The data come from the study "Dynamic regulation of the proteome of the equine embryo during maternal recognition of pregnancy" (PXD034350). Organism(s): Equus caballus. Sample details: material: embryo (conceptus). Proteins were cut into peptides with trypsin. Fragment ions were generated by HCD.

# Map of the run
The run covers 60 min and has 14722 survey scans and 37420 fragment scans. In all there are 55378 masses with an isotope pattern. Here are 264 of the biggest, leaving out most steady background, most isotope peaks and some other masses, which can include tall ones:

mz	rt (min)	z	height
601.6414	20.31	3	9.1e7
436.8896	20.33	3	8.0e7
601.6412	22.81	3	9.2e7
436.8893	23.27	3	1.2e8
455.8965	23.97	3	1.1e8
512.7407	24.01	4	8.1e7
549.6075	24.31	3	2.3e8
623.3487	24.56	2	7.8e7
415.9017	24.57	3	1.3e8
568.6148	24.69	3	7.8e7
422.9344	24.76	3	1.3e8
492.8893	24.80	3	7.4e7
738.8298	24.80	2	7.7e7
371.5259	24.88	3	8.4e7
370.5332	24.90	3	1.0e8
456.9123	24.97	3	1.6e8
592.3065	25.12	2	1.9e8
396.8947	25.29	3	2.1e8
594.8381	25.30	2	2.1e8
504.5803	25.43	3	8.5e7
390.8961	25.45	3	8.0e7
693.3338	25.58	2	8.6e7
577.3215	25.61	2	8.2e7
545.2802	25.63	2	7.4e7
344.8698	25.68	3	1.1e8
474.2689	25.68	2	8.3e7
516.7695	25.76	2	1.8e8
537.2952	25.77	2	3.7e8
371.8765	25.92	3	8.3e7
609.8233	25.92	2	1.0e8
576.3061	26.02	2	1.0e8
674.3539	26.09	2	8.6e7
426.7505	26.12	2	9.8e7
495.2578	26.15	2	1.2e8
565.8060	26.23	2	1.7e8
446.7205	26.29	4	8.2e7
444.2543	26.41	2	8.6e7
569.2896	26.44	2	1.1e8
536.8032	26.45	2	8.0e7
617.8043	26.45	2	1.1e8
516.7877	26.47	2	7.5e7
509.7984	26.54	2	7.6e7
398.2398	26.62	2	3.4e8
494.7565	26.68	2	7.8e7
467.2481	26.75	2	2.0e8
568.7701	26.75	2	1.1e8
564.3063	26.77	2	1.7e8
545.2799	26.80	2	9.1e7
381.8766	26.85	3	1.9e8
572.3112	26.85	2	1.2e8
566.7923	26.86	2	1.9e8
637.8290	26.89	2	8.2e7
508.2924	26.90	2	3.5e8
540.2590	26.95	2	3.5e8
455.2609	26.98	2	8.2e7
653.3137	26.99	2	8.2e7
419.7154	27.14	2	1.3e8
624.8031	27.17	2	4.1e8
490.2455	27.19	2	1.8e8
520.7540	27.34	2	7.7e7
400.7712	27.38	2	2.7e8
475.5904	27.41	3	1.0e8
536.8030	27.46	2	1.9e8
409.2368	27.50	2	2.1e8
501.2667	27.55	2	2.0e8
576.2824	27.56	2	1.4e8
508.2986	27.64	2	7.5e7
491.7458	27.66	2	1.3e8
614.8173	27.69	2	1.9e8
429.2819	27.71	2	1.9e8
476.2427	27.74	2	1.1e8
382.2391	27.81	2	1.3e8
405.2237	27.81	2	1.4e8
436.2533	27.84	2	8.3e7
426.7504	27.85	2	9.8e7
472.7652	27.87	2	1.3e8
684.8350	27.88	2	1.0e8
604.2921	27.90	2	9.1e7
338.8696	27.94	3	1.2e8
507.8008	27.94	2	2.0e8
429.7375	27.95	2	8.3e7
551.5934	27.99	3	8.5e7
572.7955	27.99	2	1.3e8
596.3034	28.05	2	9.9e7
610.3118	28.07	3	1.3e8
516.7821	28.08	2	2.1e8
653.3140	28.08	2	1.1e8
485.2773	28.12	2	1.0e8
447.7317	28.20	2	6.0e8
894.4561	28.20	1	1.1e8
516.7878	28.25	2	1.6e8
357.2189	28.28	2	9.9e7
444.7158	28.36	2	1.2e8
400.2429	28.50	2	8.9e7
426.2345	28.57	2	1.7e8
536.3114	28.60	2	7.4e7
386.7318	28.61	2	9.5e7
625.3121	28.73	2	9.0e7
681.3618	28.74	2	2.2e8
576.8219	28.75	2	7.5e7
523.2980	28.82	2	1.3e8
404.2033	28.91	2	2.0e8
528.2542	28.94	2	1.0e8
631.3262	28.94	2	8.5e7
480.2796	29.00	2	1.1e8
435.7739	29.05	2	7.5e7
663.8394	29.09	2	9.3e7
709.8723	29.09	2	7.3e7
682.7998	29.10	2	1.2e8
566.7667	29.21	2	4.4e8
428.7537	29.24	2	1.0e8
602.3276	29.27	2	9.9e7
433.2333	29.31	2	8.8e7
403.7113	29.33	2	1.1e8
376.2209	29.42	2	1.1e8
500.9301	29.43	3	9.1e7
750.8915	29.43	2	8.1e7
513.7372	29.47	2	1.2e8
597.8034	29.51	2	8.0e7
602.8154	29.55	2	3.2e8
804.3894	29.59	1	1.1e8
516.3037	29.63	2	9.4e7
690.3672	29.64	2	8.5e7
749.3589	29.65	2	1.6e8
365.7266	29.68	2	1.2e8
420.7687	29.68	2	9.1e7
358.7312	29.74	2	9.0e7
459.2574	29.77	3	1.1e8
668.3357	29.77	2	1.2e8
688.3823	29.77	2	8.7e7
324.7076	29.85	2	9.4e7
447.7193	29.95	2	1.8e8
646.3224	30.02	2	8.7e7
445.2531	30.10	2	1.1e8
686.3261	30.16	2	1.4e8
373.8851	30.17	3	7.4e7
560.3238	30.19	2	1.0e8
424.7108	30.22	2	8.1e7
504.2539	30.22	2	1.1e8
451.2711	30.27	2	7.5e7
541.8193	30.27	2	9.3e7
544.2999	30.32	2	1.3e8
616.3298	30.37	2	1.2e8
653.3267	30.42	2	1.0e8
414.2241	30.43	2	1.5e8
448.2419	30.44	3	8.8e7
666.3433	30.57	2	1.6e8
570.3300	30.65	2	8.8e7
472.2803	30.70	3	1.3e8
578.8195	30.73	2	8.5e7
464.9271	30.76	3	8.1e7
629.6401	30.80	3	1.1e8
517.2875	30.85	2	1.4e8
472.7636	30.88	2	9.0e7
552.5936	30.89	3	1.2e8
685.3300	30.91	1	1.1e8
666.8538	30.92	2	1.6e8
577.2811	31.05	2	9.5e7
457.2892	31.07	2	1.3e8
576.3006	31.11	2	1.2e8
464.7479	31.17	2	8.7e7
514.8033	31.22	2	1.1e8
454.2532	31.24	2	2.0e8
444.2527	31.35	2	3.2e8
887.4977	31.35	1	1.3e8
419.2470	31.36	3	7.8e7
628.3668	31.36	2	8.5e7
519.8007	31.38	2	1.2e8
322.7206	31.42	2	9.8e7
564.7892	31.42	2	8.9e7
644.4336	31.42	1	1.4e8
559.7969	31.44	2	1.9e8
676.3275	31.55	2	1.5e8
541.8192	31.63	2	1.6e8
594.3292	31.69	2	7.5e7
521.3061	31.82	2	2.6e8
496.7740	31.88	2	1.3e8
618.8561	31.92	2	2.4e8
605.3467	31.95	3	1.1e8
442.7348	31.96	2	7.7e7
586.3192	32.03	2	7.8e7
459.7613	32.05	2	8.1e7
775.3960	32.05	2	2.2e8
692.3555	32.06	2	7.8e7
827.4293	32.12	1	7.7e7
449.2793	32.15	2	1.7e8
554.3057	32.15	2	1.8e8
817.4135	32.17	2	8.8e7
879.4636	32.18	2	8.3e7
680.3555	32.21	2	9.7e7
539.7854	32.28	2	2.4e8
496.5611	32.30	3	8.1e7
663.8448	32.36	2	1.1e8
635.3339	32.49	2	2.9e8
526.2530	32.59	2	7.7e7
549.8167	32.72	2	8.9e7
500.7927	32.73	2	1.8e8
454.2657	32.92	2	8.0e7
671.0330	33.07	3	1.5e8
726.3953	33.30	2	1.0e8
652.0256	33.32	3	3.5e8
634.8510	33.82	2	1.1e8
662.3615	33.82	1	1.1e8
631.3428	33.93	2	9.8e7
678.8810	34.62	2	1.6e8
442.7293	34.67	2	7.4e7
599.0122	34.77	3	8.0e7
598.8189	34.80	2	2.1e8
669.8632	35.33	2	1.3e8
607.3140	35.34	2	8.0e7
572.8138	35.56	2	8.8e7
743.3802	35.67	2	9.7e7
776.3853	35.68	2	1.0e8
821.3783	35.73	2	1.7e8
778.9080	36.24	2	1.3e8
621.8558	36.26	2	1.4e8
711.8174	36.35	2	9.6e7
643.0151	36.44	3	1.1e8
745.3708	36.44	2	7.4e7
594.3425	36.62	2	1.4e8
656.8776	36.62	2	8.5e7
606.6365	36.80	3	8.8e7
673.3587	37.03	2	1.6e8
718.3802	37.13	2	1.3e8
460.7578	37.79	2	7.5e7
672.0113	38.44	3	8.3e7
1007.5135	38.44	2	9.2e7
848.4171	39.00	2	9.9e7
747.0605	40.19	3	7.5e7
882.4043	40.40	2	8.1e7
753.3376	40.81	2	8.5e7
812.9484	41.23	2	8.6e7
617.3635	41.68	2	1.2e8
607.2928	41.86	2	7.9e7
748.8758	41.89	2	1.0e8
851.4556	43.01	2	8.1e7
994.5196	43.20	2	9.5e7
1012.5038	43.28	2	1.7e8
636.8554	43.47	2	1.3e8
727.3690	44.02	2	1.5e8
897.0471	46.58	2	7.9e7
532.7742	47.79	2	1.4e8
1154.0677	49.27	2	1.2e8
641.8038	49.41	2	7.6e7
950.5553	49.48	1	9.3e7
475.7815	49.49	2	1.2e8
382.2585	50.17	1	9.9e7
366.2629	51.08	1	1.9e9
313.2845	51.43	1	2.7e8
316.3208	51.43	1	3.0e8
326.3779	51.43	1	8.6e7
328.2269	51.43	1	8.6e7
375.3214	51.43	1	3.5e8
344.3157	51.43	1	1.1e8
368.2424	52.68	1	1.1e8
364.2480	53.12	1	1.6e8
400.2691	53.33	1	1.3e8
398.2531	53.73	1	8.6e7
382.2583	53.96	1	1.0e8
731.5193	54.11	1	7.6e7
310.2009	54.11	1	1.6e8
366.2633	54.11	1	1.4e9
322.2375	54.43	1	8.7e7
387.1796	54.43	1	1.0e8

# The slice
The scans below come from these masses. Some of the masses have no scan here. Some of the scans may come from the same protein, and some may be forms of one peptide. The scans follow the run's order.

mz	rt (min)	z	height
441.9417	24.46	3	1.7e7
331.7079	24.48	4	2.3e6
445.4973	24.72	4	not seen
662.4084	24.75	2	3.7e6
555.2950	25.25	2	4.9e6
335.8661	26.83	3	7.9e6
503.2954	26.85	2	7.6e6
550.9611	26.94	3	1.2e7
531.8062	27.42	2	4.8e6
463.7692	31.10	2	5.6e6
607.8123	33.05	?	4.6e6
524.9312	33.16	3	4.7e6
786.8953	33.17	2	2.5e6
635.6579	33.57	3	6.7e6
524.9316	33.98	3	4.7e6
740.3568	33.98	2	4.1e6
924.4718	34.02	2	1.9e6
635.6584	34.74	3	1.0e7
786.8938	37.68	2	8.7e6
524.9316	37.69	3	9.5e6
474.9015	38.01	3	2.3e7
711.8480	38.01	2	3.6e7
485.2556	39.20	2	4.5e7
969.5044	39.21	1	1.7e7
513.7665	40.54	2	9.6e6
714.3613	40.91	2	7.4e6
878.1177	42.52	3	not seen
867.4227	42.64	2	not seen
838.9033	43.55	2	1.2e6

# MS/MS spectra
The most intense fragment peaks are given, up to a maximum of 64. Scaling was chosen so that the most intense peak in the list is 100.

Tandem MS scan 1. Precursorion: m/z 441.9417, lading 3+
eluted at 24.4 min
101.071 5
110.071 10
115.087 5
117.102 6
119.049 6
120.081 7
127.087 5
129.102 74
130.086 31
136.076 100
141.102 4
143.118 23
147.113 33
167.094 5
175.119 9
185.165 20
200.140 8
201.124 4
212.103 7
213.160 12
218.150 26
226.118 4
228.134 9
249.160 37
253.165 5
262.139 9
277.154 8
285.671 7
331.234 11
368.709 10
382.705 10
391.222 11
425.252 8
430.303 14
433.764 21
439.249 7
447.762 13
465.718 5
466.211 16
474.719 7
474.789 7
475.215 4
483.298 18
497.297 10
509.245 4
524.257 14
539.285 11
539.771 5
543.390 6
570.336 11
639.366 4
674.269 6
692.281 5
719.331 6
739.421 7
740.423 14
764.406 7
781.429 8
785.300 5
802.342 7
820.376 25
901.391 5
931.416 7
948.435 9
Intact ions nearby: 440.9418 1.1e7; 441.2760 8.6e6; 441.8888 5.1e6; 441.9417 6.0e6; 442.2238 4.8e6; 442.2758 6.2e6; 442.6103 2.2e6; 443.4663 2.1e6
Peak annotations:
| m/z | ion |
|---|---|
| 127.09 | b2-NH3++ |
| 129.10 | y1-H2O |
| 130.09 | y1-NH3 |
| 147.11 | y1 |
| 200.14 | y2-H2O |
| 201.12 | y2-NH3 |
| 218.15 | y2 |
| 253.17 | b2-NH3 |
| 285.67 | b4++ |
| 331.23 | y3 |
| 382.71 | b6-NH3++ |
| 391.22 | b6++ |
| 430.30 | y4 |
| 439.25 | b7-NH3++ |
| 447.76 | b7++ |
| 497.30 | b8++ |
| 543.39 | y5 |
| 570.34 | b4 |
| 764.41 | b6-NH3 |
| 781.43 | b6 |
Best candidate: LRKD[+57.0215]PNIVIAK
Certainty: 0.50
Not ruled out: LRK[+57.0215]DPNIVIAK (0.15); [+57.0215]-LRKDPNIVIAK (0.05); something else (0.30)
Positional isomers that this scan does not fully resolve.
Source protein: Protein disulfide-isomerase (PDIA3, A0A9L0SBW6), if the peptide is right

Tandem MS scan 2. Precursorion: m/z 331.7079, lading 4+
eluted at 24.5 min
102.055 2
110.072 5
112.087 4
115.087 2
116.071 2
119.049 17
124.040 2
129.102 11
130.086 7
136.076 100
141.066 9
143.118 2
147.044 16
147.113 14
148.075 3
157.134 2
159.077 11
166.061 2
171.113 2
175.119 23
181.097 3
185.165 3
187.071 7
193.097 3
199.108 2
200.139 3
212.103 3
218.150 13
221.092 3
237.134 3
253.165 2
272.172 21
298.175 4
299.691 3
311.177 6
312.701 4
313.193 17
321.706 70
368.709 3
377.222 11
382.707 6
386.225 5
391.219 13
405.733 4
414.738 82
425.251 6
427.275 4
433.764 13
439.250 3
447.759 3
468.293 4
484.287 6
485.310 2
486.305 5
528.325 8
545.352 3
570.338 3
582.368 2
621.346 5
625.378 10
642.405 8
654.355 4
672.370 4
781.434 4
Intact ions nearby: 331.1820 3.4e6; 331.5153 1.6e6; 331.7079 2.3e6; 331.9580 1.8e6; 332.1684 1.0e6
Peak annotations:
| m/z | ion |
|---|---|
| 112.09 | Imm-R-NH3 |
| 129.10 | y1-H2O |
| 130.09 | y1-NH3 |
| 143.12 | a1 |
| 147.11 | y1 |
| 171.11 | b1 |
| 200.14 | y2-H2O |
| 218.15 | y2 |
| 382.71 | b6-NH3++ |
| 391.22 | b6++ |
| 439.25 | b7-NH3++ |
| 447.76 | b7++ |
| 570.34 | b4 |
| 781.43 | b6 |
Best candidate: [+57.0215]-LRKDPNIVIAK
Certainty: 0.20
Not ruled out: LRKD[+57.0215]PNIVIAK (0.15); something else (0.65)
Positional isomers that this scan does not fully resolve.
Source protein: Protein disulfide-isomerase (PDIA3, A0A9L0SBW6), if the peptide is right

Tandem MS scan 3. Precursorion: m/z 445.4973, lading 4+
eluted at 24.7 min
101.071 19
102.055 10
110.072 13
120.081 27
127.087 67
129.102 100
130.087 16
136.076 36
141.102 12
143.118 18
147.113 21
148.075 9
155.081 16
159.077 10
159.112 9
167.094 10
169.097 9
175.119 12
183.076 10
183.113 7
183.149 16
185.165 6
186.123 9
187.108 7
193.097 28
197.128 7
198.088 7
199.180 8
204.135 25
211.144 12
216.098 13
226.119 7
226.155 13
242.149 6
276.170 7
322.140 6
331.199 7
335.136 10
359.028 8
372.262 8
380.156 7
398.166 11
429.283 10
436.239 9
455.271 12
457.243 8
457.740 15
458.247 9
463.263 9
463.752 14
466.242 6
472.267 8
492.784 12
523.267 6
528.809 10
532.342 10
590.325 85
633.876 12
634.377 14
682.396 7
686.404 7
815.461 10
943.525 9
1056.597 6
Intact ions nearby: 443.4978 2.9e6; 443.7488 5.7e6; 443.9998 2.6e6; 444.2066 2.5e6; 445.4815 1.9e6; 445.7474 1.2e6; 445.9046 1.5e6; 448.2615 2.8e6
Peak annotations:
| m/z | ion |
|---|---|
| 101.07 | Imm-Q |
| 102.06 | a1 |
| 129.10 | y1-H2O |
| 130.09 | y1-NH3 |
| 147.11 | y1 |
| 183.08 | b2-H2O |
| 372.26 | y3 |
| 398.17 | b4-H2O |
| 455.27 | y11+++ |
| 463.26 | y7-H2O++ |
| 463.75 | y7-NH3++ |
| 472.27 | y7++ |
| 528.81 | y8++ |
| 633.88 | y10++ |
| 634.38 | y10++ iso1 |
| 682.40 | y11++ |
| 815.46 | y6 |
| 943.53 | y7 |
| 1056.60 | y8 |
Best candidate: EATNPPIIQE[+57.0215]EKPKK
Certainty: 0.25
Not ruled out: EATNPPIIQEE[+57.0215]KPKK (0.25); EATNPPIIQEEKPK[+57.0215]K (0.10); EATNPPIIQEEK[+57.0215]PKK (0.10); something else (0.30)
Positional isomers that this scan does not fully resolve.
Source protein: Protein disulfide-isomerase (PDIA3, A0A9L0SBW6), if the peptide is right

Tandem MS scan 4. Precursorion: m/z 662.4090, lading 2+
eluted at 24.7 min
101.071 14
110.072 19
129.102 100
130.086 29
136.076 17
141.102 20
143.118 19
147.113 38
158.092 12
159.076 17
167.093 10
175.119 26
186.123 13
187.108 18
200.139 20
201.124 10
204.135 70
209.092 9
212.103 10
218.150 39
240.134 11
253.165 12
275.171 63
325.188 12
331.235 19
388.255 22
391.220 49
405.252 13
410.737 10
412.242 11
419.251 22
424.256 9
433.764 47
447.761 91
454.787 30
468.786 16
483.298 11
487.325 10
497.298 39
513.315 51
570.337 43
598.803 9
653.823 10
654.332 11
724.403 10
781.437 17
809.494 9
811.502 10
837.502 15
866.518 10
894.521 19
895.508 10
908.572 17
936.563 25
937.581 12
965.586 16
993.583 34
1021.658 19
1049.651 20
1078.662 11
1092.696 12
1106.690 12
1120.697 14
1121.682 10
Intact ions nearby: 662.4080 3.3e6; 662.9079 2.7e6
Peak annotations: none
Best candidate: not identified

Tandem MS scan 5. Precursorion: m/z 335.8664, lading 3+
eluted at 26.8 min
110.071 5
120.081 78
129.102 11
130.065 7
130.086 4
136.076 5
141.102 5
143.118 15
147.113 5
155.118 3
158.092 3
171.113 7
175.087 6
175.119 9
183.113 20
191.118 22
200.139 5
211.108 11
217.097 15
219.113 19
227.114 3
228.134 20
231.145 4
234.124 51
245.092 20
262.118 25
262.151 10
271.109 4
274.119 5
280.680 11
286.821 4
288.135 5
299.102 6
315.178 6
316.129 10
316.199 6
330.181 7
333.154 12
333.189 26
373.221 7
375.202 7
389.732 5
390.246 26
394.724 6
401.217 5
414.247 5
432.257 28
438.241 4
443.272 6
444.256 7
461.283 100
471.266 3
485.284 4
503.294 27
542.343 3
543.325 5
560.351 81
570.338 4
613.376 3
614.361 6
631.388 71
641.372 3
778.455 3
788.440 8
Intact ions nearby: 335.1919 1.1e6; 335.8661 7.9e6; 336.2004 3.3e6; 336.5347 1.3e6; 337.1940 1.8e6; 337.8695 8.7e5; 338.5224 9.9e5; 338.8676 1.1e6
Peak annotations:
| m/z | ion |
|---|---|
| 120.08 | Imm-F |
| 129.10 | y1-H2O |
| 130.09 | y1-NH3 |
| 143.12 | AV-CO internal |
| 147.11 | y1 |
| 171.11 | AV internal |
| 191.12 | FA-CO internal |
| 200.14 | a2 |
| 211.11 | b2-NH3 |
| 219.11 | FA internal |
| 228.13 | b2 |
| 231.15 | y4++ |
| 234.12 | NF-CO internal |
| 262.12 | NF internal |
| 280.68 | y5++ |
| 315.18 | ASR internal |
| 316.20 | y6++ |
| 333.15 | NFA internal |
| 373.22 | y3-NH3 |
| 375.20 | b3 |
| 389.73 | y7++ |
| 390.25 | y3 |
| 414.25 | VASR internal |
| 438.24 | y8-NH3++ |
| 443.27 | y4-H2O |
| 444.26 | y4-NH3 |
| 461.28 | y4 |
| 503.29 | p++ |
| 542.34 | y5-H2O |
| 543.33 | y5-NH3 |
| 560.35 | y5 |
| 613.38 | y6-H2O |
| 614.36 | y6-NH3 |
| 631.39 | y6 |
| 778.46 | y7 |
Best candidate: LNFAVASRK
Certainty: 0.99
Not ruled out: none in contention
Source protein: Protein disulfide-isomerase (PDIA3, A0A9L0SBW6)

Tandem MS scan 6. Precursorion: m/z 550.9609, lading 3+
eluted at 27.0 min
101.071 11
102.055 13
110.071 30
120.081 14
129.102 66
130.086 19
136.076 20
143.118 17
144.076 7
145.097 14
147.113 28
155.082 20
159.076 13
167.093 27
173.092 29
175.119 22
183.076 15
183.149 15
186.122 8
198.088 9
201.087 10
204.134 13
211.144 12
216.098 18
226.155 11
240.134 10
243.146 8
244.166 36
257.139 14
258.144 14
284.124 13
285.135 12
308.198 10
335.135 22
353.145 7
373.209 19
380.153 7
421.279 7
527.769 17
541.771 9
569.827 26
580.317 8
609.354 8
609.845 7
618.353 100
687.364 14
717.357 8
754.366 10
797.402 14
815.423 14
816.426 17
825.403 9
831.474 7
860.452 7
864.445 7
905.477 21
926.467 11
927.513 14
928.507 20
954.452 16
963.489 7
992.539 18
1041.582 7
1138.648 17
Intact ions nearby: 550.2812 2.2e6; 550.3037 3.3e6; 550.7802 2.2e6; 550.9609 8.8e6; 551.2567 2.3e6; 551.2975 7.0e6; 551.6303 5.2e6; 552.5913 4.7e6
Peak annotations:
| m/z | ion |
|---|---|
| 101.07 | Imm-Q |
| 102.06 | a1 |
| 129.10 | y1-H2O |
| 130.09 | y1-NH3 |
| 147.11 | y1 |
| 173.09 | a2 |
| 183.08 | b2-H2O |
| 201.09 | b2 |
| 226.16 | y2-H2O |
| 244.17 | y2 |
| 284.12 | b3-H2O |
| 308.20 | PPI internal |
| 421.28 | PPII internal |
| 569.83 | y9++ |
| 609.35 | y10-H2O++ |
| 609.85 | y10-NH3++ |
| 618.35 | y10++ |
| 687.36 | y5 |
| 815.42 | y6 |
| 928.51 | y7 |
| 1041.58 | y8 |
| 1138.65 | y9 |
Best candidate: EATNPPIIQEE[+57.0215]KPK
Certainty: 0.30
Not ruled out: EATNPPIIQE[+57.0215]EKPK (0.30); EATNPPIIQEEK[+57.0215]PK (0.10); something else (0.30)
Positional isomers that this scan does not fully resolve.
Source protein: Protein disulfide-isomerase (PDIA3, A0A9L0SBW6), if the peptide is right

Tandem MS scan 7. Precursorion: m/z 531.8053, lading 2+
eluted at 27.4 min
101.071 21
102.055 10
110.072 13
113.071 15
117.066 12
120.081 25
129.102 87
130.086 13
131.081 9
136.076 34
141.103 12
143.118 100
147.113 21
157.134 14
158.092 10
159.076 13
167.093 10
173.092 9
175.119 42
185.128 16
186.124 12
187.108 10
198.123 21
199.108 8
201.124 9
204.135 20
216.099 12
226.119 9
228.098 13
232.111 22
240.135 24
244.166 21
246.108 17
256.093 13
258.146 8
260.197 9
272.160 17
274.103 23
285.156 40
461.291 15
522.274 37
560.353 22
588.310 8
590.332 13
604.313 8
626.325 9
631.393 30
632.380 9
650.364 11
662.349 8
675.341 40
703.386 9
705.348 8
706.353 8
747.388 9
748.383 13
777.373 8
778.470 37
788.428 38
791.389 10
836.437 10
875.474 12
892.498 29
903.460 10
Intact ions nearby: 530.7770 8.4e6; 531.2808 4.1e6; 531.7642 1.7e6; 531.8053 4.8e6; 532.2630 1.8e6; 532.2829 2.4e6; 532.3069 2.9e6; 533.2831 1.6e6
Compared with scan 5, the neutral mass is about 57.02 Da heavier. The peaks in common include scan 5's y1, y4, y5, y6 and y7. Moved by the same mass: that scan's b2 to 285.16.
Peak annotations:
| m/z | ion |
|---|---|
| 120.08 | Imm-F |
| 129.10 | y1-H2O |
| 130.09 | y1-NH3 |
| 143.12 | a1 |
| 147.11 | y1 |
| 240.14 | VAS-H2O internal |
| 258.15 | VAS internal |
| 285.16 | b2 |
| 461.29 | y4 |
| 560.35 | y5 |
| 631.39 | y6 |
| 778.47 | y7 |
| 875.47 | y8-NH3 |
| 892.50 | y8 |
Best candidate: [+57.0215]-LNFAVASRK
Certainty: 0.85
Not ruled out: something else (0.15)
Source protein: Protein disulfide-isomerase (PDIA3, A0A9L0SBW6)

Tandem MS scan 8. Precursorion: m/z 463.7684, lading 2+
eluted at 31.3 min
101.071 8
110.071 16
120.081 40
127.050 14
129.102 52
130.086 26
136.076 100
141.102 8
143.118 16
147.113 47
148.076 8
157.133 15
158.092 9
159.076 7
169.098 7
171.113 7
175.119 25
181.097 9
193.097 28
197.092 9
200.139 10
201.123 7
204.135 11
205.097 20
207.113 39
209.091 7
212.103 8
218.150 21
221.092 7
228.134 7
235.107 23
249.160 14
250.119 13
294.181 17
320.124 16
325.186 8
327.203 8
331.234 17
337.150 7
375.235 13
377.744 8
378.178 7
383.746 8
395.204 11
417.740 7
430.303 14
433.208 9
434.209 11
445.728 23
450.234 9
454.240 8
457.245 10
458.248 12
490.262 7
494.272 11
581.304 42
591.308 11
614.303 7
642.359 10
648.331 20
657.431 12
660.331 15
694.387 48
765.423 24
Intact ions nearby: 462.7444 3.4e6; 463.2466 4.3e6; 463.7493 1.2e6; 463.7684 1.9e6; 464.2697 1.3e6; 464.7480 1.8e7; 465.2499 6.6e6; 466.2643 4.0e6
Peak annotations:
| m/z | ion |
|---|---|
| 129.10 | y1-H2O |
| 130.09 | y1-NH3 |
| 147.11 | y1 |
| 200.14 | y2-H2O |
| 201.12 | y2-NH3 |
| 218.15 | y2 |
| 331.23 | y3 |
| 377.74 | y7++ |
| 430.30 | y4 |
| 657.43 | y6 |
Best candidate: [+57.0215]-DPNIVIAK
Certainty: 0.30
Not ruled out: D[+57.0215]PNIVIAK (0.05); something else (0.65)
Positional isomers that this scan does not fully resolve.
Source protein: Protein disulfide-isomerase (PDIA3, A0A9L0SBW6), if the peptide is right

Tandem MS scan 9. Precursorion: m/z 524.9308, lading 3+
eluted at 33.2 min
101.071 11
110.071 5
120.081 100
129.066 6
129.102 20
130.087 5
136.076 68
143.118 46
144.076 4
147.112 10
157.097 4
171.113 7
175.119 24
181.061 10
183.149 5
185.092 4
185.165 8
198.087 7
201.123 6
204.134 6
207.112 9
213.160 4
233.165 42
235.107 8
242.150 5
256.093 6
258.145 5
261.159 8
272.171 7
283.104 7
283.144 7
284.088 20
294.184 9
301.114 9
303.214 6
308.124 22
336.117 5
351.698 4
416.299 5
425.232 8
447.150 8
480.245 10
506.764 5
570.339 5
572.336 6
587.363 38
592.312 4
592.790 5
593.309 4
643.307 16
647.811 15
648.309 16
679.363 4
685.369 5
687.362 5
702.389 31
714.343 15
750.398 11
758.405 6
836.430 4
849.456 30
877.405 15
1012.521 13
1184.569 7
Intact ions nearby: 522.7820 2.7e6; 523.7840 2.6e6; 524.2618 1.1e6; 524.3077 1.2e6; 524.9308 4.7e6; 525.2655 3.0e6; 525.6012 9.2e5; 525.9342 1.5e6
Peak annotations:
| m/z | ion |
|---|---|
| 101.07 | Imm-Q |
| 120.08 | Imm-F |
| 136.08 | Imm-Y |
| 175.12 | y1 |
| 233.17 | a2 |
| 242.15 | LQ internal |
| 261.16 | b2 |
| 294.18 | y5++ |
| 301.11 | QD[+57.0215] internal |
| 303.21 | y2 |
| 308.12 | D[+57.0215]Y-CO internal |
| 336.12 | D[+57.0215]Y internal |
| 351.70 | y6++ |
| 416.30 | y3 |
| 425.23 | y7++ |
| 506.76 | y8++ |
| 570.34 | y5-NH3 |
| 587.36 | y5 |
| 592.79 | y9++ |
| 647.81 | y10-H2O++ |
| 648.31 | y10-NH3++ |
| 702.39 | y6 |
| 849.46 | y7 |
| 1012.52 | y8 |
| 1184.57 | y9 |
Best candidate: FLQD[+57.0215]YFDGNLKR
Certainty: 0.90
Not ruled out: none in contention
Source protein: Protein disulfide-isomerase (PDIA3, A0A9L0SBW6)

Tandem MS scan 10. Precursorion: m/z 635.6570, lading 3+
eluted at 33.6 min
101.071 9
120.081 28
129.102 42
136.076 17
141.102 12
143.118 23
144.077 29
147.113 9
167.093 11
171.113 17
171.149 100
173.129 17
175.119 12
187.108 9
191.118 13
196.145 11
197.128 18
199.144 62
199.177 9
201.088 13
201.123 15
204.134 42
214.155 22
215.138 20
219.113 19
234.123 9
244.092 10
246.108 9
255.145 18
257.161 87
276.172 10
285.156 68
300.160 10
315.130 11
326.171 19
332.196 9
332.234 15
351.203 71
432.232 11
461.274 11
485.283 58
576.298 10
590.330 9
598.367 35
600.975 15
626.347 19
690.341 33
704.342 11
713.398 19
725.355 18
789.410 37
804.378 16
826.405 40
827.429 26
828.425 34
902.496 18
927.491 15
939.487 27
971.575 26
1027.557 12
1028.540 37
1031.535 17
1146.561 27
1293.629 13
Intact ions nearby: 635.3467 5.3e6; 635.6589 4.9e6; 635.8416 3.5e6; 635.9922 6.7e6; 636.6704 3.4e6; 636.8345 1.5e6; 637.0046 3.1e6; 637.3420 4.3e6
Peak annotations:
| m/z | ion |
|---|---|
| 120.08 | Imm-F |
| 129.10 | y1-H2O |
| 147.11 | y1 |
| 171.15 | a2 |
| 199.14 | b2 |
| 315.13 | AEN internal |
| 461.27 | y3 |
| 576.30 | y4 |
| 690.34 | y5 |
| 704.34 | y11++ |
| 789.41 | y6 |
| 804.38 | y13++ |
| 902.50 | y7 |
| 1031.54 | y8 |
| 1146.56 | y9 |
| 1293.63 | y10 |
Best candidate: VVVAENFDEIVNDEK[+57.0215]K
Certainty: 0.45
Not ruled out: VVVAENFDEIVNDE[+57.0215]KK (0.15); VVVAENFDEIVNDEKK[+57.0215] (0.10); something else (0.30)
Positional isomers that this scan does not fully resolve.
Source protein: Protein disulfide-isomerase (PDIA3, A0A9L0SBW6), if the peptide is right

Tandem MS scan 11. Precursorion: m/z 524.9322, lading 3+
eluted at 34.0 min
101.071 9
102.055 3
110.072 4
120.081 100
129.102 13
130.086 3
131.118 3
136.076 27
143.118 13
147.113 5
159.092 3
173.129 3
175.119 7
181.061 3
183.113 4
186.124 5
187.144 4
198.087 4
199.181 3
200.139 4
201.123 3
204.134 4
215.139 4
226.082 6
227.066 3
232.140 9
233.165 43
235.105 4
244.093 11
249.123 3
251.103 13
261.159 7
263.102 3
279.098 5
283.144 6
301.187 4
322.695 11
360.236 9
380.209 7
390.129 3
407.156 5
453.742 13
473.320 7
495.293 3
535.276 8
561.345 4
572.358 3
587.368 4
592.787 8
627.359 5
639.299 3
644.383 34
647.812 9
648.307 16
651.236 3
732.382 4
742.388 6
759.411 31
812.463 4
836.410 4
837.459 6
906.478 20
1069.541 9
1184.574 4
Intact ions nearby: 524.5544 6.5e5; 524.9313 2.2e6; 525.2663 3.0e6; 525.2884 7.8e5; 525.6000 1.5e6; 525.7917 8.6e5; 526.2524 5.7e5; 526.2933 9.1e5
Same precursor as scan 9. A modification may sit on another residue here, which would move the fragments between the two sites. Recurring here: that scan's b2, y1, y9 and y9++.
Peak annotations:
| m/z | ion |
|---|---|
| 101.07 | Imm-Q |
| 120.08 | Imm-F |
| 136.08 | Imm-Y |
| 175.12 | y1 |
| 233.17 | a2 |
| 235.11 | FD-CO internal |
| 244.09 | QD internal |
| 251.10 | DY-CO internal |
| 261.16 | b2 |
| 263.10 | FD internal |
| 279.10 | DY internal |
| 322.70 | y5++ |
| 360.24 | y2 |
| 380.21 | y6++ |
| 407.16 | QDY internal |
| 453.74 | y7++ |
| 473.32 | y3 |
| 535.28 | y8++ |
| 587.37 | y4 |
| 592.79 | y9++ |
| 627.36 | y5-NH3 |
| 644.38 | y5 |
| 647.81 | y10-H2O++ |
| 648.31 | y10-NH3++ |
| 742.39 | y6-NH3 |
| 759.41 | y6 |
| 906.48 | y7 |
| 1069.54 | y8 |
| 1184.57 | y9 |
Best candidate: FLQDYFDGNLK[+57.0215]R
Certainty: 0.75
Not ruled out: something else (0.25)
Source protein: Protein disulfide-isomerase (PDIA3, A0A9L0SBW6), if the peptide is right

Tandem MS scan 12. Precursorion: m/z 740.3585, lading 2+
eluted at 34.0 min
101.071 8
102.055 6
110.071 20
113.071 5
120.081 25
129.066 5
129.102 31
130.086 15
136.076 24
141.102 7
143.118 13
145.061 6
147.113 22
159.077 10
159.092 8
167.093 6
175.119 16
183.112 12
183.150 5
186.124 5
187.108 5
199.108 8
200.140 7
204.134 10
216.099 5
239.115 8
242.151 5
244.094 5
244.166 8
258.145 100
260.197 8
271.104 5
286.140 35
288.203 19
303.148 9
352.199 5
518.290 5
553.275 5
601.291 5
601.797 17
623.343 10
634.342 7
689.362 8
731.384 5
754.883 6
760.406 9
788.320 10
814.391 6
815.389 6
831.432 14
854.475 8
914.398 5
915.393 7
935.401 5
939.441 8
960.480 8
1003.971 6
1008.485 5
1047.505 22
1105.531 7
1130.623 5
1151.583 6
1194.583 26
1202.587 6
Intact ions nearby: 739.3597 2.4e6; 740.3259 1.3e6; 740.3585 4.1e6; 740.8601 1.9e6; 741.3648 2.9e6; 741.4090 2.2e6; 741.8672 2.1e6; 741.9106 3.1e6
Peak annotations:
| m/z | ion |
|---|---|
| 102.06 | Imm-E |
| 110.07 | Imm-H |
| 120.08 | Imm-F |
| 129.10 | y1-H2O |
| 130.09 | y1-NH3 |
| 145.06 | a1 |
| 147.11 | y1 |
| 258.15 | a2 |
| 260.20 | y2 |
| 286.14 | b2 |
| 518.29 | y4-H2O |
| 623.34 | y5 |
| 760.41 | y6 |
| 831.43 | y7 |
| 960.48 | y8 |
| 1047.51 | y9 |
| 1194.58 | y10 |
Best candidate: D[+57.0215]LFSEAHSEFLK
Certainty: 0.40
Not ruled out: [+57.0215]-DLFSEAHSEFLK (0.30); something else (0.30)
Positional isomers that this scan does not fully resolve.
Source protein: Protein disulfide-isomerase (PDIA3, A0A9L0SBW6), if the peptide is right

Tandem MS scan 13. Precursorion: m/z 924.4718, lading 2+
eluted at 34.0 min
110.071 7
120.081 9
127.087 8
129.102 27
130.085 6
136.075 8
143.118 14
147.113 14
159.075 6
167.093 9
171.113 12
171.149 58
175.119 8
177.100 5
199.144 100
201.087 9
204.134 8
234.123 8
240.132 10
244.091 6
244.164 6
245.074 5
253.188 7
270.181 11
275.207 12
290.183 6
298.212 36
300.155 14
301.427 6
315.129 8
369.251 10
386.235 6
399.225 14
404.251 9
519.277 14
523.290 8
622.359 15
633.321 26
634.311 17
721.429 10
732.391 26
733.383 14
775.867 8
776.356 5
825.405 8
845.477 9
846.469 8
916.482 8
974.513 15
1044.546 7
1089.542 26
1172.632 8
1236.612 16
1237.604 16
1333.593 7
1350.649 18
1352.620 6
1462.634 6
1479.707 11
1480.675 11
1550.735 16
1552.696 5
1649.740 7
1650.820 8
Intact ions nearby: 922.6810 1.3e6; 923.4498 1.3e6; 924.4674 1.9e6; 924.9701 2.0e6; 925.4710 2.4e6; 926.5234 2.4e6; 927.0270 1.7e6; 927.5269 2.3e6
Peak annotations:
| m/z | ion |
|---|---|
| 120.08 | Imm-F |
| 129.10 | y1-H2O |
| 130.09 | y1-NH3 |
| 143.12 | VA-CO internal |
| 147.11 | y1 |
| 171.11 | VA internal |
| 171.15 | a2 |
| 199.14 | b2 |
| 201.09 | AE internal |
| 244.09 | EN internal |
| 270.18 | VVA internal |
| 275.21 | y2 |
| 298.21 | b3 |
| 300.16 | VAE internal |
| 315.13 | AEN internal |
| 369.25 | b4 |
| 386.24 | y3-H2O |
| 399.23 | VVAE internal |
| 404.25 | y3 |
| 519.28 | y4 |
| 633.32 | y5 |
| 732.39 | y6 |
| 775.87 | y13++ |
| 825.41 | y14++ |
| 845.48 | y7 |
| 974.51 | y8 |
| 1089.54 | y9 |
| 1236.61 | y10 |
| 1237.60 | y10 iso1 |
| 1350.65 | y11 |
| 1479.71 | y12 |
| 1550.74 | y13 |
Best candidate: VVVAENFDEIVNDEKK
Certainty: 0.99
Not ruled out: none in contention
Source protein: Protein disulfide-isomerase (PDIA3, A0A9L0SBW6)

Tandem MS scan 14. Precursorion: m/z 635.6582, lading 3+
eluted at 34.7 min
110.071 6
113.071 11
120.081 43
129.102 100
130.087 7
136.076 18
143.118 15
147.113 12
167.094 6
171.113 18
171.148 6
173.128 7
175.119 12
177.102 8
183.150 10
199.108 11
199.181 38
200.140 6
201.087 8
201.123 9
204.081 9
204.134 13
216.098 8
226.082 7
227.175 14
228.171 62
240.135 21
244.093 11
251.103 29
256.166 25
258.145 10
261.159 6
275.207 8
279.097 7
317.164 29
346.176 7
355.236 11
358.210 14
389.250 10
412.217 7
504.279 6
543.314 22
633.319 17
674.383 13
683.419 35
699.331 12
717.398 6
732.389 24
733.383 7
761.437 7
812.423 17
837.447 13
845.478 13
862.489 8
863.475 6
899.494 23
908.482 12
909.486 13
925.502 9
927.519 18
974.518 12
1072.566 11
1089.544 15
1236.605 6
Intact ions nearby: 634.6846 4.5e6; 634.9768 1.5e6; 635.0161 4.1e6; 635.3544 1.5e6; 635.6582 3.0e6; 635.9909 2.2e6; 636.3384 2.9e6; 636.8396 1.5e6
Compared with scan 13, this peptide measures about 57.02 Da heavier. The peaks in common include that scan's y1, y2, y5, y6, y7, y8, y9 and y10. Shifted by that mass: that scan's b2 to 256.17, b3 to 355.24.
Peak annotations:
| m/z | ion |
|---|---|
| 120.08 | Imm-F |
| 129.10 | a1 |
| 130.09 | y1-NH3 |
| 147.11 | y1 |
| 228.17 | a2 |
| 256.17 | b2 |
| 275.21 | y2 |
| 317.16 | y5++ |
| 355.24 | b3 |
| 633.32 | y5 |
| 732.39 | y6 |
| 845.48 | y7 |
| 974.52 | y8 |
| 1089.54 | y9 |
| 1236.61 | y10 |
Best candidate: [+57.0215]-VVVAENFDEIVNDEKK
Certainty: 0.70
Not ruled out: something else (0.30)
Source protein: Protein disulfide-isomerase (PDIA3, A0A9L0SBW6), if the peptide is right

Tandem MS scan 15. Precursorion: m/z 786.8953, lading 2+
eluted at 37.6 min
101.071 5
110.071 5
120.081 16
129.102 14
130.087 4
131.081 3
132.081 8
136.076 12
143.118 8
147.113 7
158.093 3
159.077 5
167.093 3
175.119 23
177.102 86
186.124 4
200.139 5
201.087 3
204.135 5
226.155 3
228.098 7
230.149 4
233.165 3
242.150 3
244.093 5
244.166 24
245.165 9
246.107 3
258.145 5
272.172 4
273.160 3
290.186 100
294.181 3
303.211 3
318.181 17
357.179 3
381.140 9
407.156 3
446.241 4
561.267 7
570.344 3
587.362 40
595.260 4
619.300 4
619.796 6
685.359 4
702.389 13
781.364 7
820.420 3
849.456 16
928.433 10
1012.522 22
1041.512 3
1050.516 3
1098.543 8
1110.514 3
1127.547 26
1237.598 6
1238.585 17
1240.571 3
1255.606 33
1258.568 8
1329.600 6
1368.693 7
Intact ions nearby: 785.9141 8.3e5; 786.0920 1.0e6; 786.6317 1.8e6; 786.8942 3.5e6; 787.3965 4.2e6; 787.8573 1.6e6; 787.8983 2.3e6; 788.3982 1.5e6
The same neutral mass as scan 9, in a different charge state, but 4 min later. A modification may sit on another residue here, which would move the fragments between the two sites. The peaks in common include that scan's y1, y2, y5, y6, y7 and y8.
Peak annotations:
| m/z | ion |
|---|---|
| 101.07 | Imm-Q |
| 120.08 | Imm-F |
| 136.08 | Imm-Y |
| 158.09 | y1-NH3 |
| 175.12 | y1 |
| 177.10 | a1 |
| 242.15 | LQ internal |
| 244.09 | QD internal |
| 290.19 | a2 |
| 303.21 | y2 |
| 318.18 | b2 |
| 357.18 | LQD internal |
| 407.16 | QDY internal |
| 446.24 | b3 |
| 561.27 | b4 |
| 587.36 | y5 |
| 619.30 | y10-H2O++ |
| 619.80 | y10-NH3++ |
| 685.36 | y6-NH3 |
| 702.39 | y6 |
| 849.46 | y7 |
| 1012.52 | y8 |
| 1110.51 | y9-NH3 |
| 1127.55 | y9 |
| 1237.60 | y10-H2O |
| 1238.59 | y10-NH3 |
| 1255.61 | y10 |
| 1368.69 | y11 |
Best candidate: [+57.0215]-FLQDYFDGNLKR
Certainty: 0.85
Not ruled out: something else (0.15)
Source protein: Protein disulfide-isomerase (PDIA3, A0A9L0SBW6)

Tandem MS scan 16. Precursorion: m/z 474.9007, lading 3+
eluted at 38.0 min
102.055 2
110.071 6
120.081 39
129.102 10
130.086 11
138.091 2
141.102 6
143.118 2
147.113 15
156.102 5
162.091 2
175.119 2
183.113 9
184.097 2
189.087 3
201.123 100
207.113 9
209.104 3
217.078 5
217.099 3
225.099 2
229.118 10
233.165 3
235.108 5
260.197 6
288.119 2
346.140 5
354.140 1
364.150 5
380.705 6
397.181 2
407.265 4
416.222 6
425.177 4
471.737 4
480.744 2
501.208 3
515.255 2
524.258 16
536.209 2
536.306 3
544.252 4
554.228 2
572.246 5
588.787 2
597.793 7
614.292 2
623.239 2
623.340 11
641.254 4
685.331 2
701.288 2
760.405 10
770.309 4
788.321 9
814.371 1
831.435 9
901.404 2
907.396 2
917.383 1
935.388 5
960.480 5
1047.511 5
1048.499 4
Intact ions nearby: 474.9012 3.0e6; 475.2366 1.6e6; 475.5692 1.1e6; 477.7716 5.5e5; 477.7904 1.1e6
Peak annotations:
| m/z | ion |
|---|---|
| 102.06 | Imm-E |
| 110.07 | Imm-H |
| 120.08 | Imm-F |
| 129.10 | y1-H2O |
| 130.09 | y1-NH3 |
| 147.11 | y1 |
| 201.12 | a2 |
| 207.11 | FS-CO internal |
| 209.10 | AH internal |
| 217.10 | FS-H2O internal |
| 225.10 | HS internal |
| 229.12 | b2 |
| 235.11 | FS internal |
| 260.20 | y2 |
| 288.12 | SEA internal |
| 346.14 | FSE-H2O internal |
| 354.14 | HSE internal |
| 364.15 | FSE internal |
| 380.71 | y6++ |
| 407.27 | y3 |
| 416.22 | y7++ |
| 425.18 | SEAH internal |
| 471.74 | y8-H2O++ |
| 480.74 | y8++ |
| 501.21 | HSEF internal |
| 515.26 | y9-H2O++ |
| 524.26 | y9++ |
| 536.31 | y4 |
| 588.79 | y10-H2O++ |
| 597.79 | y10++ |
| 623.34 | y5 |
| 760.41 | y6 |
| 831.44 | y7 |
| 960.48 | y8 |
| 1047.51 | y9 |
Best candidate: DLFSEAHSEFLK
Certainty: 0.99
Not ruled out: none in contention
Source protein: Protein disulfide-isomerase (PDIA3, A0A9L0SBW6)

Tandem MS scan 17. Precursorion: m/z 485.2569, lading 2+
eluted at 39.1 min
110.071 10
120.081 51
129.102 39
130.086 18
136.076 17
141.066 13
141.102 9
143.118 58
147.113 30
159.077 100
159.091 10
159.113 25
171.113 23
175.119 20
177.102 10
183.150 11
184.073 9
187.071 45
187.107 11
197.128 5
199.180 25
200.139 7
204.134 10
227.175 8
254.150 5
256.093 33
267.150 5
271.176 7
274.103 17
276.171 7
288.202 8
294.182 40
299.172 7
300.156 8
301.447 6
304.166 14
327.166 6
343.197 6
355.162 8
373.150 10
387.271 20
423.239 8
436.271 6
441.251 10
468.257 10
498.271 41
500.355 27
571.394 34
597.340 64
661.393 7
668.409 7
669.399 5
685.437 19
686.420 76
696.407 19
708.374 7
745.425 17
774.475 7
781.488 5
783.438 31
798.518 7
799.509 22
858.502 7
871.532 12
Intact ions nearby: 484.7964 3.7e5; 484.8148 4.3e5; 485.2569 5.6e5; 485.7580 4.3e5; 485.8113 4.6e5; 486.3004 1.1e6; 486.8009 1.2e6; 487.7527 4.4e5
Peak annotations:
| m/z | ion |
|---|---|
| 120.08 | Imm-F |
| 129.10 | y1-H2O |
| 130.09 | y1-NH3 |
| 147.11 | y1 |
| 159.08 | a2 |
| 159.11 | SV-CO internal |
| 187.07 | b2 |
| 187.11 | SV internal |
| 256.09 | b3-H2O |
| 274.10 | b3 |
| 276.17 | y2-H2O |
| 294.18 | y2 |
| 299.17 | y5++ |
| 304.17 | VGF internal |
| 343.20 | SVVG internal |
| 355.16 | b4-H2O |
| 423.24 | y3-H2O |
| 441.25 | y3 |
| 498.27 | y4 |
| 597.34 | y5 |
| 696.41 | y6 |
| 783.44 | y7 |
Best candidate: DASVVGFFK
Certainty: 0.99
Not ruled out: none in contention
Source protein: Protein disulfide-isomerase (PDIA3, A0A9L0SBW6)

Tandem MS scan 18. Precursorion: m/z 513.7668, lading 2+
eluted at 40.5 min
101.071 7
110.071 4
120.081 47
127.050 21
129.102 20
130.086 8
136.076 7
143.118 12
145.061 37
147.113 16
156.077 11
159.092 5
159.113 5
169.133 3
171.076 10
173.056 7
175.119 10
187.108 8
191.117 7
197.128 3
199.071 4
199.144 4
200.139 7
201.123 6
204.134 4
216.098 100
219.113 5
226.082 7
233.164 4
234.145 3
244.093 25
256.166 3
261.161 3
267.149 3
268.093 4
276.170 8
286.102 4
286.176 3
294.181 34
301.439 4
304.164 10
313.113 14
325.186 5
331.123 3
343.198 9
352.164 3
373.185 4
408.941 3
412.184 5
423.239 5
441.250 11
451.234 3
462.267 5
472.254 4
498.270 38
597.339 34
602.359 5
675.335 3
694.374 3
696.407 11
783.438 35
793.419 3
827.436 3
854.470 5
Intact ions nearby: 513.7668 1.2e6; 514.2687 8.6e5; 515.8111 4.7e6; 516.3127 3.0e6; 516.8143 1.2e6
Peak annotations:
| m/z | ion |
|---|---|
| 120.08 | Imm-F |
| 129.10 | y1-H2O |
| 130.09 | y1-NH3 |
| 145.06 | a1 |
| 147.11 | y1 |
| 159.11 | SV-CO internal |
| 173.06 | b1 |
| 187.11 | SV internal |
| 199.14 | VV internal |
| 216.10 | a2 |
| 226.08 | b2-H2O |
| 244.09 | b2 |
| 256.17 | VVG internal |
| 276.17 | y2-H2O |
| 286.18 | SVV internal |
| 294.18 | y2 |
| 304.16 | VGF internal |
| 313.11 | b3-H2O |
| 331.12 | b3 |
| 343.20 | SVVG internal |
| 352.16 | GFF internal |
| 412.18 | b4-H2O |
| 423.24 | y3-H2O |
| 441.25 | y3 |
| 451.23 | VGFF internal |
| 498.27 | y4 |
| 597.34 | y5 |
| 696.41 | y6 |
| 783.44 | y7 |
| 854.47 | y8 |
Best candidate: [+57.0215]-DASVVGFFK
Certainty: 0.50
Not ruled out: D[+57.0215]ASVVGFFK (0.40)
Positional isomers that this scan does not fully resolve.
Source protein: Protein disulfide-isomerase (PDIA3, A0A9L0SBW6)

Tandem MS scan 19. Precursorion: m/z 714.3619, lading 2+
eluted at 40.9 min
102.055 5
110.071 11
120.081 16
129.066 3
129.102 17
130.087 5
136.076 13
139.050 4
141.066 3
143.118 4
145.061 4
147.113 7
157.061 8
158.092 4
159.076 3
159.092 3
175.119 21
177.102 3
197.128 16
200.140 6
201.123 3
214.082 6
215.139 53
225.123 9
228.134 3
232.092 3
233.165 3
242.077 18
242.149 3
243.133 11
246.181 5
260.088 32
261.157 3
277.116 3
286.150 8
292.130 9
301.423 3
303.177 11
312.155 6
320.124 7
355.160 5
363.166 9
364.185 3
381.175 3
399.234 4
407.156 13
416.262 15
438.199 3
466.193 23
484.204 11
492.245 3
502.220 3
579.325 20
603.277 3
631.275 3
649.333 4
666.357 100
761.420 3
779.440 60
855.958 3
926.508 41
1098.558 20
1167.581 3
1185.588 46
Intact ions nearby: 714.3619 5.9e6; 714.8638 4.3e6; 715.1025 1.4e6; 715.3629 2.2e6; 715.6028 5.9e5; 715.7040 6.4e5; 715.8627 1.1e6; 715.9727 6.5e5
Peak annotations:
| m/z | ion |
|---|---|
| 102.06 | a1 |
| 120.08 | Imm-F |
| 136.08 | Imm-Y |
| 158.09 | y1-NH3 |
| 175.12 | y1 |
| 201.12 | LS internal |
| 215.14 | a2 |
| 225.12 | b2-H2O |
| 232.09 | SD[+57.0215]-CO internal |
| 233.17 | FI-CO internal |
| 242.08 | SD[+57.0215]-H2O internal |
| 242.15 | LQ internal |
| 243.13 | b2 |
| 260.09 | SD[+57.0215] internal |
| 261.16 | FI internal |
| 286.15 | y2-NH3 |
| 292.13 | D[+57.0215]F-CO internal |
| 303.18 | y2 |
| 312.16 | b3-H2O |
| 320.12 | D[+57.0215]F internal |
| 364.19 | ISY internal |
| 399.23 | y3-NH3 |
| 407.16 | SD[+57.0215]F internal |
| 416.26 | y3 |
| 484.20 | b4-H2O |
| 492.25 | SYLQ internal |
| 579.33 | y4 |
| 631.28 | b5-H2O |
| 649.33 | y5-NH3 |
| 666.36 | y5 |
| 779.44 | y6 |
| 926.51 | y7 |
| 1098.56 | y8 |
| 1167.58 | y9-H2O |
| 1185.59 | y9 |
Best candidate: ELSD[+57.0215]FISYLQR
Certainty: 0.90
Not ruled out: none in contention
Source protein: Protein disulfide-isomerase (PDIA3, A0A9L0SBW6)

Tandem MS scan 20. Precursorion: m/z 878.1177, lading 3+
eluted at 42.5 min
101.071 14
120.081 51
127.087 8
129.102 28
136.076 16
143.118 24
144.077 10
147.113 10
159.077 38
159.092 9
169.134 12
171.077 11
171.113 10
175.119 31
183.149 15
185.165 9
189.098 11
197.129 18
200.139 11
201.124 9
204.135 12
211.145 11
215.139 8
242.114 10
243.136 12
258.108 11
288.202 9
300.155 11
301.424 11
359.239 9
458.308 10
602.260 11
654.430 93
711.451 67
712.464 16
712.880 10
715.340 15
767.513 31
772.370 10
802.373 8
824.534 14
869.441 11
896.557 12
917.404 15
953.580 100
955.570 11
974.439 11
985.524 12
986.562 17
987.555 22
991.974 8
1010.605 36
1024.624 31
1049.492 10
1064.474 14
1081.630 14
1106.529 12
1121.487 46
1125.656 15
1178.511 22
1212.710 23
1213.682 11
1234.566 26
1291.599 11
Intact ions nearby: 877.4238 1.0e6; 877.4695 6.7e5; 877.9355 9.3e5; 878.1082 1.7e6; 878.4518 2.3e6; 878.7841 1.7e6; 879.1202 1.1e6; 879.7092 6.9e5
Peak annotations:
| m/z | ion |
|---|---|
| 120.08 | Imm-F |
| 143.12 | GL-CO internal |
| 169.13 | PV-CO internal |
| 171.11 | GL internal |
| 175.12 | y1 |
| 183.15 | IP-CO internal |
| 197.13 | PV internal |
| 201.12 | LS internal |
| 211.15 | IP internal |
| 215.14 | EL-CO internal |
| 243.14 | EL internal |
| 258.11 | AGE internal |
| 288.20 | y2 |
| 300.16 | LE[+57.0215] internal |
| 359.24 | y3 |
| 458.31 | y4 |
| 602.26 | b5 |
| 654.43 | y6 |
| 715.34 | b6 |
| 767.51 | y7 |
| 802.37 | b7 |
| 896.56 | y8 |
| 917.40 | b8 |
| 953.58 | y9 |
| 1024.62 | y10 |
| 1064.47 | b9 |
| 1121.49 | b10 |
| 1125.66 | y11 |
| 1212.71 | y12 |
| 1234.57 | b11 |
Best candidate: TFSHELSDFGLE[+57.0215]STAGEIPVVAIR
Certainty: 0.65
Not ruled out: something else (0.35)
Source protein: Protein disulfide-isomerase (PDIA3, A0A9L0SBW6), if the peptide is right

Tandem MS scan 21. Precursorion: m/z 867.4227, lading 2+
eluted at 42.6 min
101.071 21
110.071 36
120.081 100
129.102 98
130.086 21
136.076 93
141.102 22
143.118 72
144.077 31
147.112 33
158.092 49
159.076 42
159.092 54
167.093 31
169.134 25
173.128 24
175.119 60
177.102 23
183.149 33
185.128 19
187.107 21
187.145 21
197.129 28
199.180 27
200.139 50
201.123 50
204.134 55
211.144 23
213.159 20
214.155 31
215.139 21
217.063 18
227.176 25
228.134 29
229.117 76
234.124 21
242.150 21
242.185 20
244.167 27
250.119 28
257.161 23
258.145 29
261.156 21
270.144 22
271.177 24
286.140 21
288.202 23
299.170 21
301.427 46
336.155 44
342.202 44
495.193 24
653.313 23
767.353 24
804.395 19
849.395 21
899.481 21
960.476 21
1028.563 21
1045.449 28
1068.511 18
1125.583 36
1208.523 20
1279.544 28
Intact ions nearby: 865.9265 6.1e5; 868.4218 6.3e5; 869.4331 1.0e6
Peak annotations:
| m/z | ion |
|---|---|
| 136.08 | Imm-Y |
| 201.12 | a2 |
| 229.12 | b2 |
| 261.16 | y2 |
| 342.20 | b3 |
| 767.35 | y6 |
| 1045.45 | y8 |
| 1208.52 | y9 |
| 1279.54 | y10 |
Best candidate: DLLIAYYDVDYEKN
Certainty: 0.80
Not ruled out: something else (0.20)
Source protein: Protein disulfide-isomerase (PDIA3, A0A9L0SBW6), if the peptide is right

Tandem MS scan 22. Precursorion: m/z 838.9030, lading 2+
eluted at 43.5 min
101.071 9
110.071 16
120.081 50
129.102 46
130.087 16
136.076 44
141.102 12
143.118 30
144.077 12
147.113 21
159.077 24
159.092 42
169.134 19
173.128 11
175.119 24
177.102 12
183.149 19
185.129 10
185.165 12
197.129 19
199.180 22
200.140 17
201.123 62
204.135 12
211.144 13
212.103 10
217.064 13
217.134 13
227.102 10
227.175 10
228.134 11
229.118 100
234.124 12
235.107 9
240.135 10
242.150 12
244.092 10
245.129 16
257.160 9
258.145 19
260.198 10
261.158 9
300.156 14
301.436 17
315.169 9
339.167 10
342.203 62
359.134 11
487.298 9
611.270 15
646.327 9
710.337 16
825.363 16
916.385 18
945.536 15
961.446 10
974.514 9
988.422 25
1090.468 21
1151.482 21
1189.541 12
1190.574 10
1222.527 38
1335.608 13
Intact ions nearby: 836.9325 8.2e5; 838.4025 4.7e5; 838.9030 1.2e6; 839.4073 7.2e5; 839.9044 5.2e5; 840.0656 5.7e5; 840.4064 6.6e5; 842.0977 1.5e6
Peak annotations:
| m/z | ion |
|---|---|
| 129.10 | y1-H2O |
| 130.09 | y1-NH3 |
| 136.08 | Imm-Y |
| 147.11 | y1 |
| 201.12 | a2 |
| 229.12 | b2 |
| 258.15 | y2-H2O |
| 342.20 | b3 |
| 611.27 | y4 |
| 710.34 | y5 |
| 825.36 | y6 |
| 988.42 | y7 |
| 1151.48 | y8 |
| 1222.53 | y9 |
| 1335.61 | y10 |
Best candidate: DLLIAYYDVD[+57.0215]YEK
Certainty: 0.40
Not ruled out: DLLIAYYDVDYE[+57.0215]K (0.30); something else (0.30)
Positional isomers that this scan does not fully resolve.
Source protein: Protein disulfide-isomerase (PDIA3, A0A9L0SBW6), if the peptide is right

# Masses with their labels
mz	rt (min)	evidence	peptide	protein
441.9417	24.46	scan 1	LRKD[+57.0215]PNIVIAK (uncertain)	PDIA3, if the peptide is right
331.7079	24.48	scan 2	[+57.0215]-LRKDPNIVIAK (only a guess)	PDIA3, if the peptide is right
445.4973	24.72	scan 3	EATNPPIIQE[+57.0215]EKPKK (only a guess)	PDIA3, if the peptide is right
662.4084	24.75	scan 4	unlabelled	-
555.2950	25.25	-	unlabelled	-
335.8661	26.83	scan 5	LNFAVASRK	PDIA3
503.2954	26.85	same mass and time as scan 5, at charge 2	LNFAVASRK	PDIA3
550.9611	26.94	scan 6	EATNPPIIQEE[+57.0215]KPK (only a guess)	PDIA3, if the peptide is right
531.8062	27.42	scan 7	[+57.0215]-LNFAVASRK	PDIA3
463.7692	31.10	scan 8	[+57.0215]-DPNIVIAK (only a guess)	PDIA3, if the peptide is right
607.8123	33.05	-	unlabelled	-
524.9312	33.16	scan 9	FLQD[+57.0215]YFDGNLKR	PDIA3
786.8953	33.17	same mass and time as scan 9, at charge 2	FLQD[+57.0215]YFDGNLKR	PDIA3
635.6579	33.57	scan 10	VVVAENFDEIVNDEK[+57.0215]K (only a guess)	PDIA3, if the peptide is right
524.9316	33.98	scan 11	FLQDYFDGNLK[+57.0215]R (uncertain)	PDIA3, if the peptide is right
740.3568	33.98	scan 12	D[+57.0215]LFSEAHSEFLK (only a guess)	PDIA3, if the peptide is right
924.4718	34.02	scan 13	VVVAENFDEIVNDEKK	PDIA3
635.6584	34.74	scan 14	[+57.0215]-VVVAENFDEIVNDEKK (uncertain)	PDIA3, if the peptide is right
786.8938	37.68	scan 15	[+57.0215]-FLQDYFDGNLKR	PDIA3
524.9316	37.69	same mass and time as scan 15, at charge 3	[+57.0215]-FLQDYFDGNLKR	PDIA3
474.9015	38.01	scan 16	DLFSEAHSEFLK	PDIA3
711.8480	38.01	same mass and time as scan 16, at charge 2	DLFSEAHSEFLK	PDIA3
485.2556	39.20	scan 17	DASVVGFFK	PDIA3
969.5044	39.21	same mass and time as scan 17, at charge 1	DASVVGFFK	PDIA3
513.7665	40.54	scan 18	[+57.0215]-DASVVGFFK (site uncertain)	PDIA3
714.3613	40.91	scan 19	ELSD[+57.0215]FISYLQR	PDIA3
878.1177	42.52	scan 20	TFSHELSDFGLE[+57.0215]STAGEIPVVAIR (uncertain)	PDIA3, if the peptide is right
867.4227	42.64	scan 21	DLLIAYYDVDYEKN (uncertain)	PDIA3, if the peptide is right
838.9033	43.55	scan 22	DLLIAYYDVD[+57.0215]YEK (only a guess)	PDIA3, if the peptide is right

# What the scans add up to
- Scans 5, 7, 9, 13, 15, 16, 17, 18 and 19: 6 peptides of Protein disulfide-isomerase (PDIA3, A0A9L0SBW6). These scans cover residues 153-173, 297-305, 352-363, 387-402 and 479-489 of its 512 residues. Scans 1, 2, 3, 6, 8, 10, 11, 12, 14, 20, 21 and 22 may belong here too.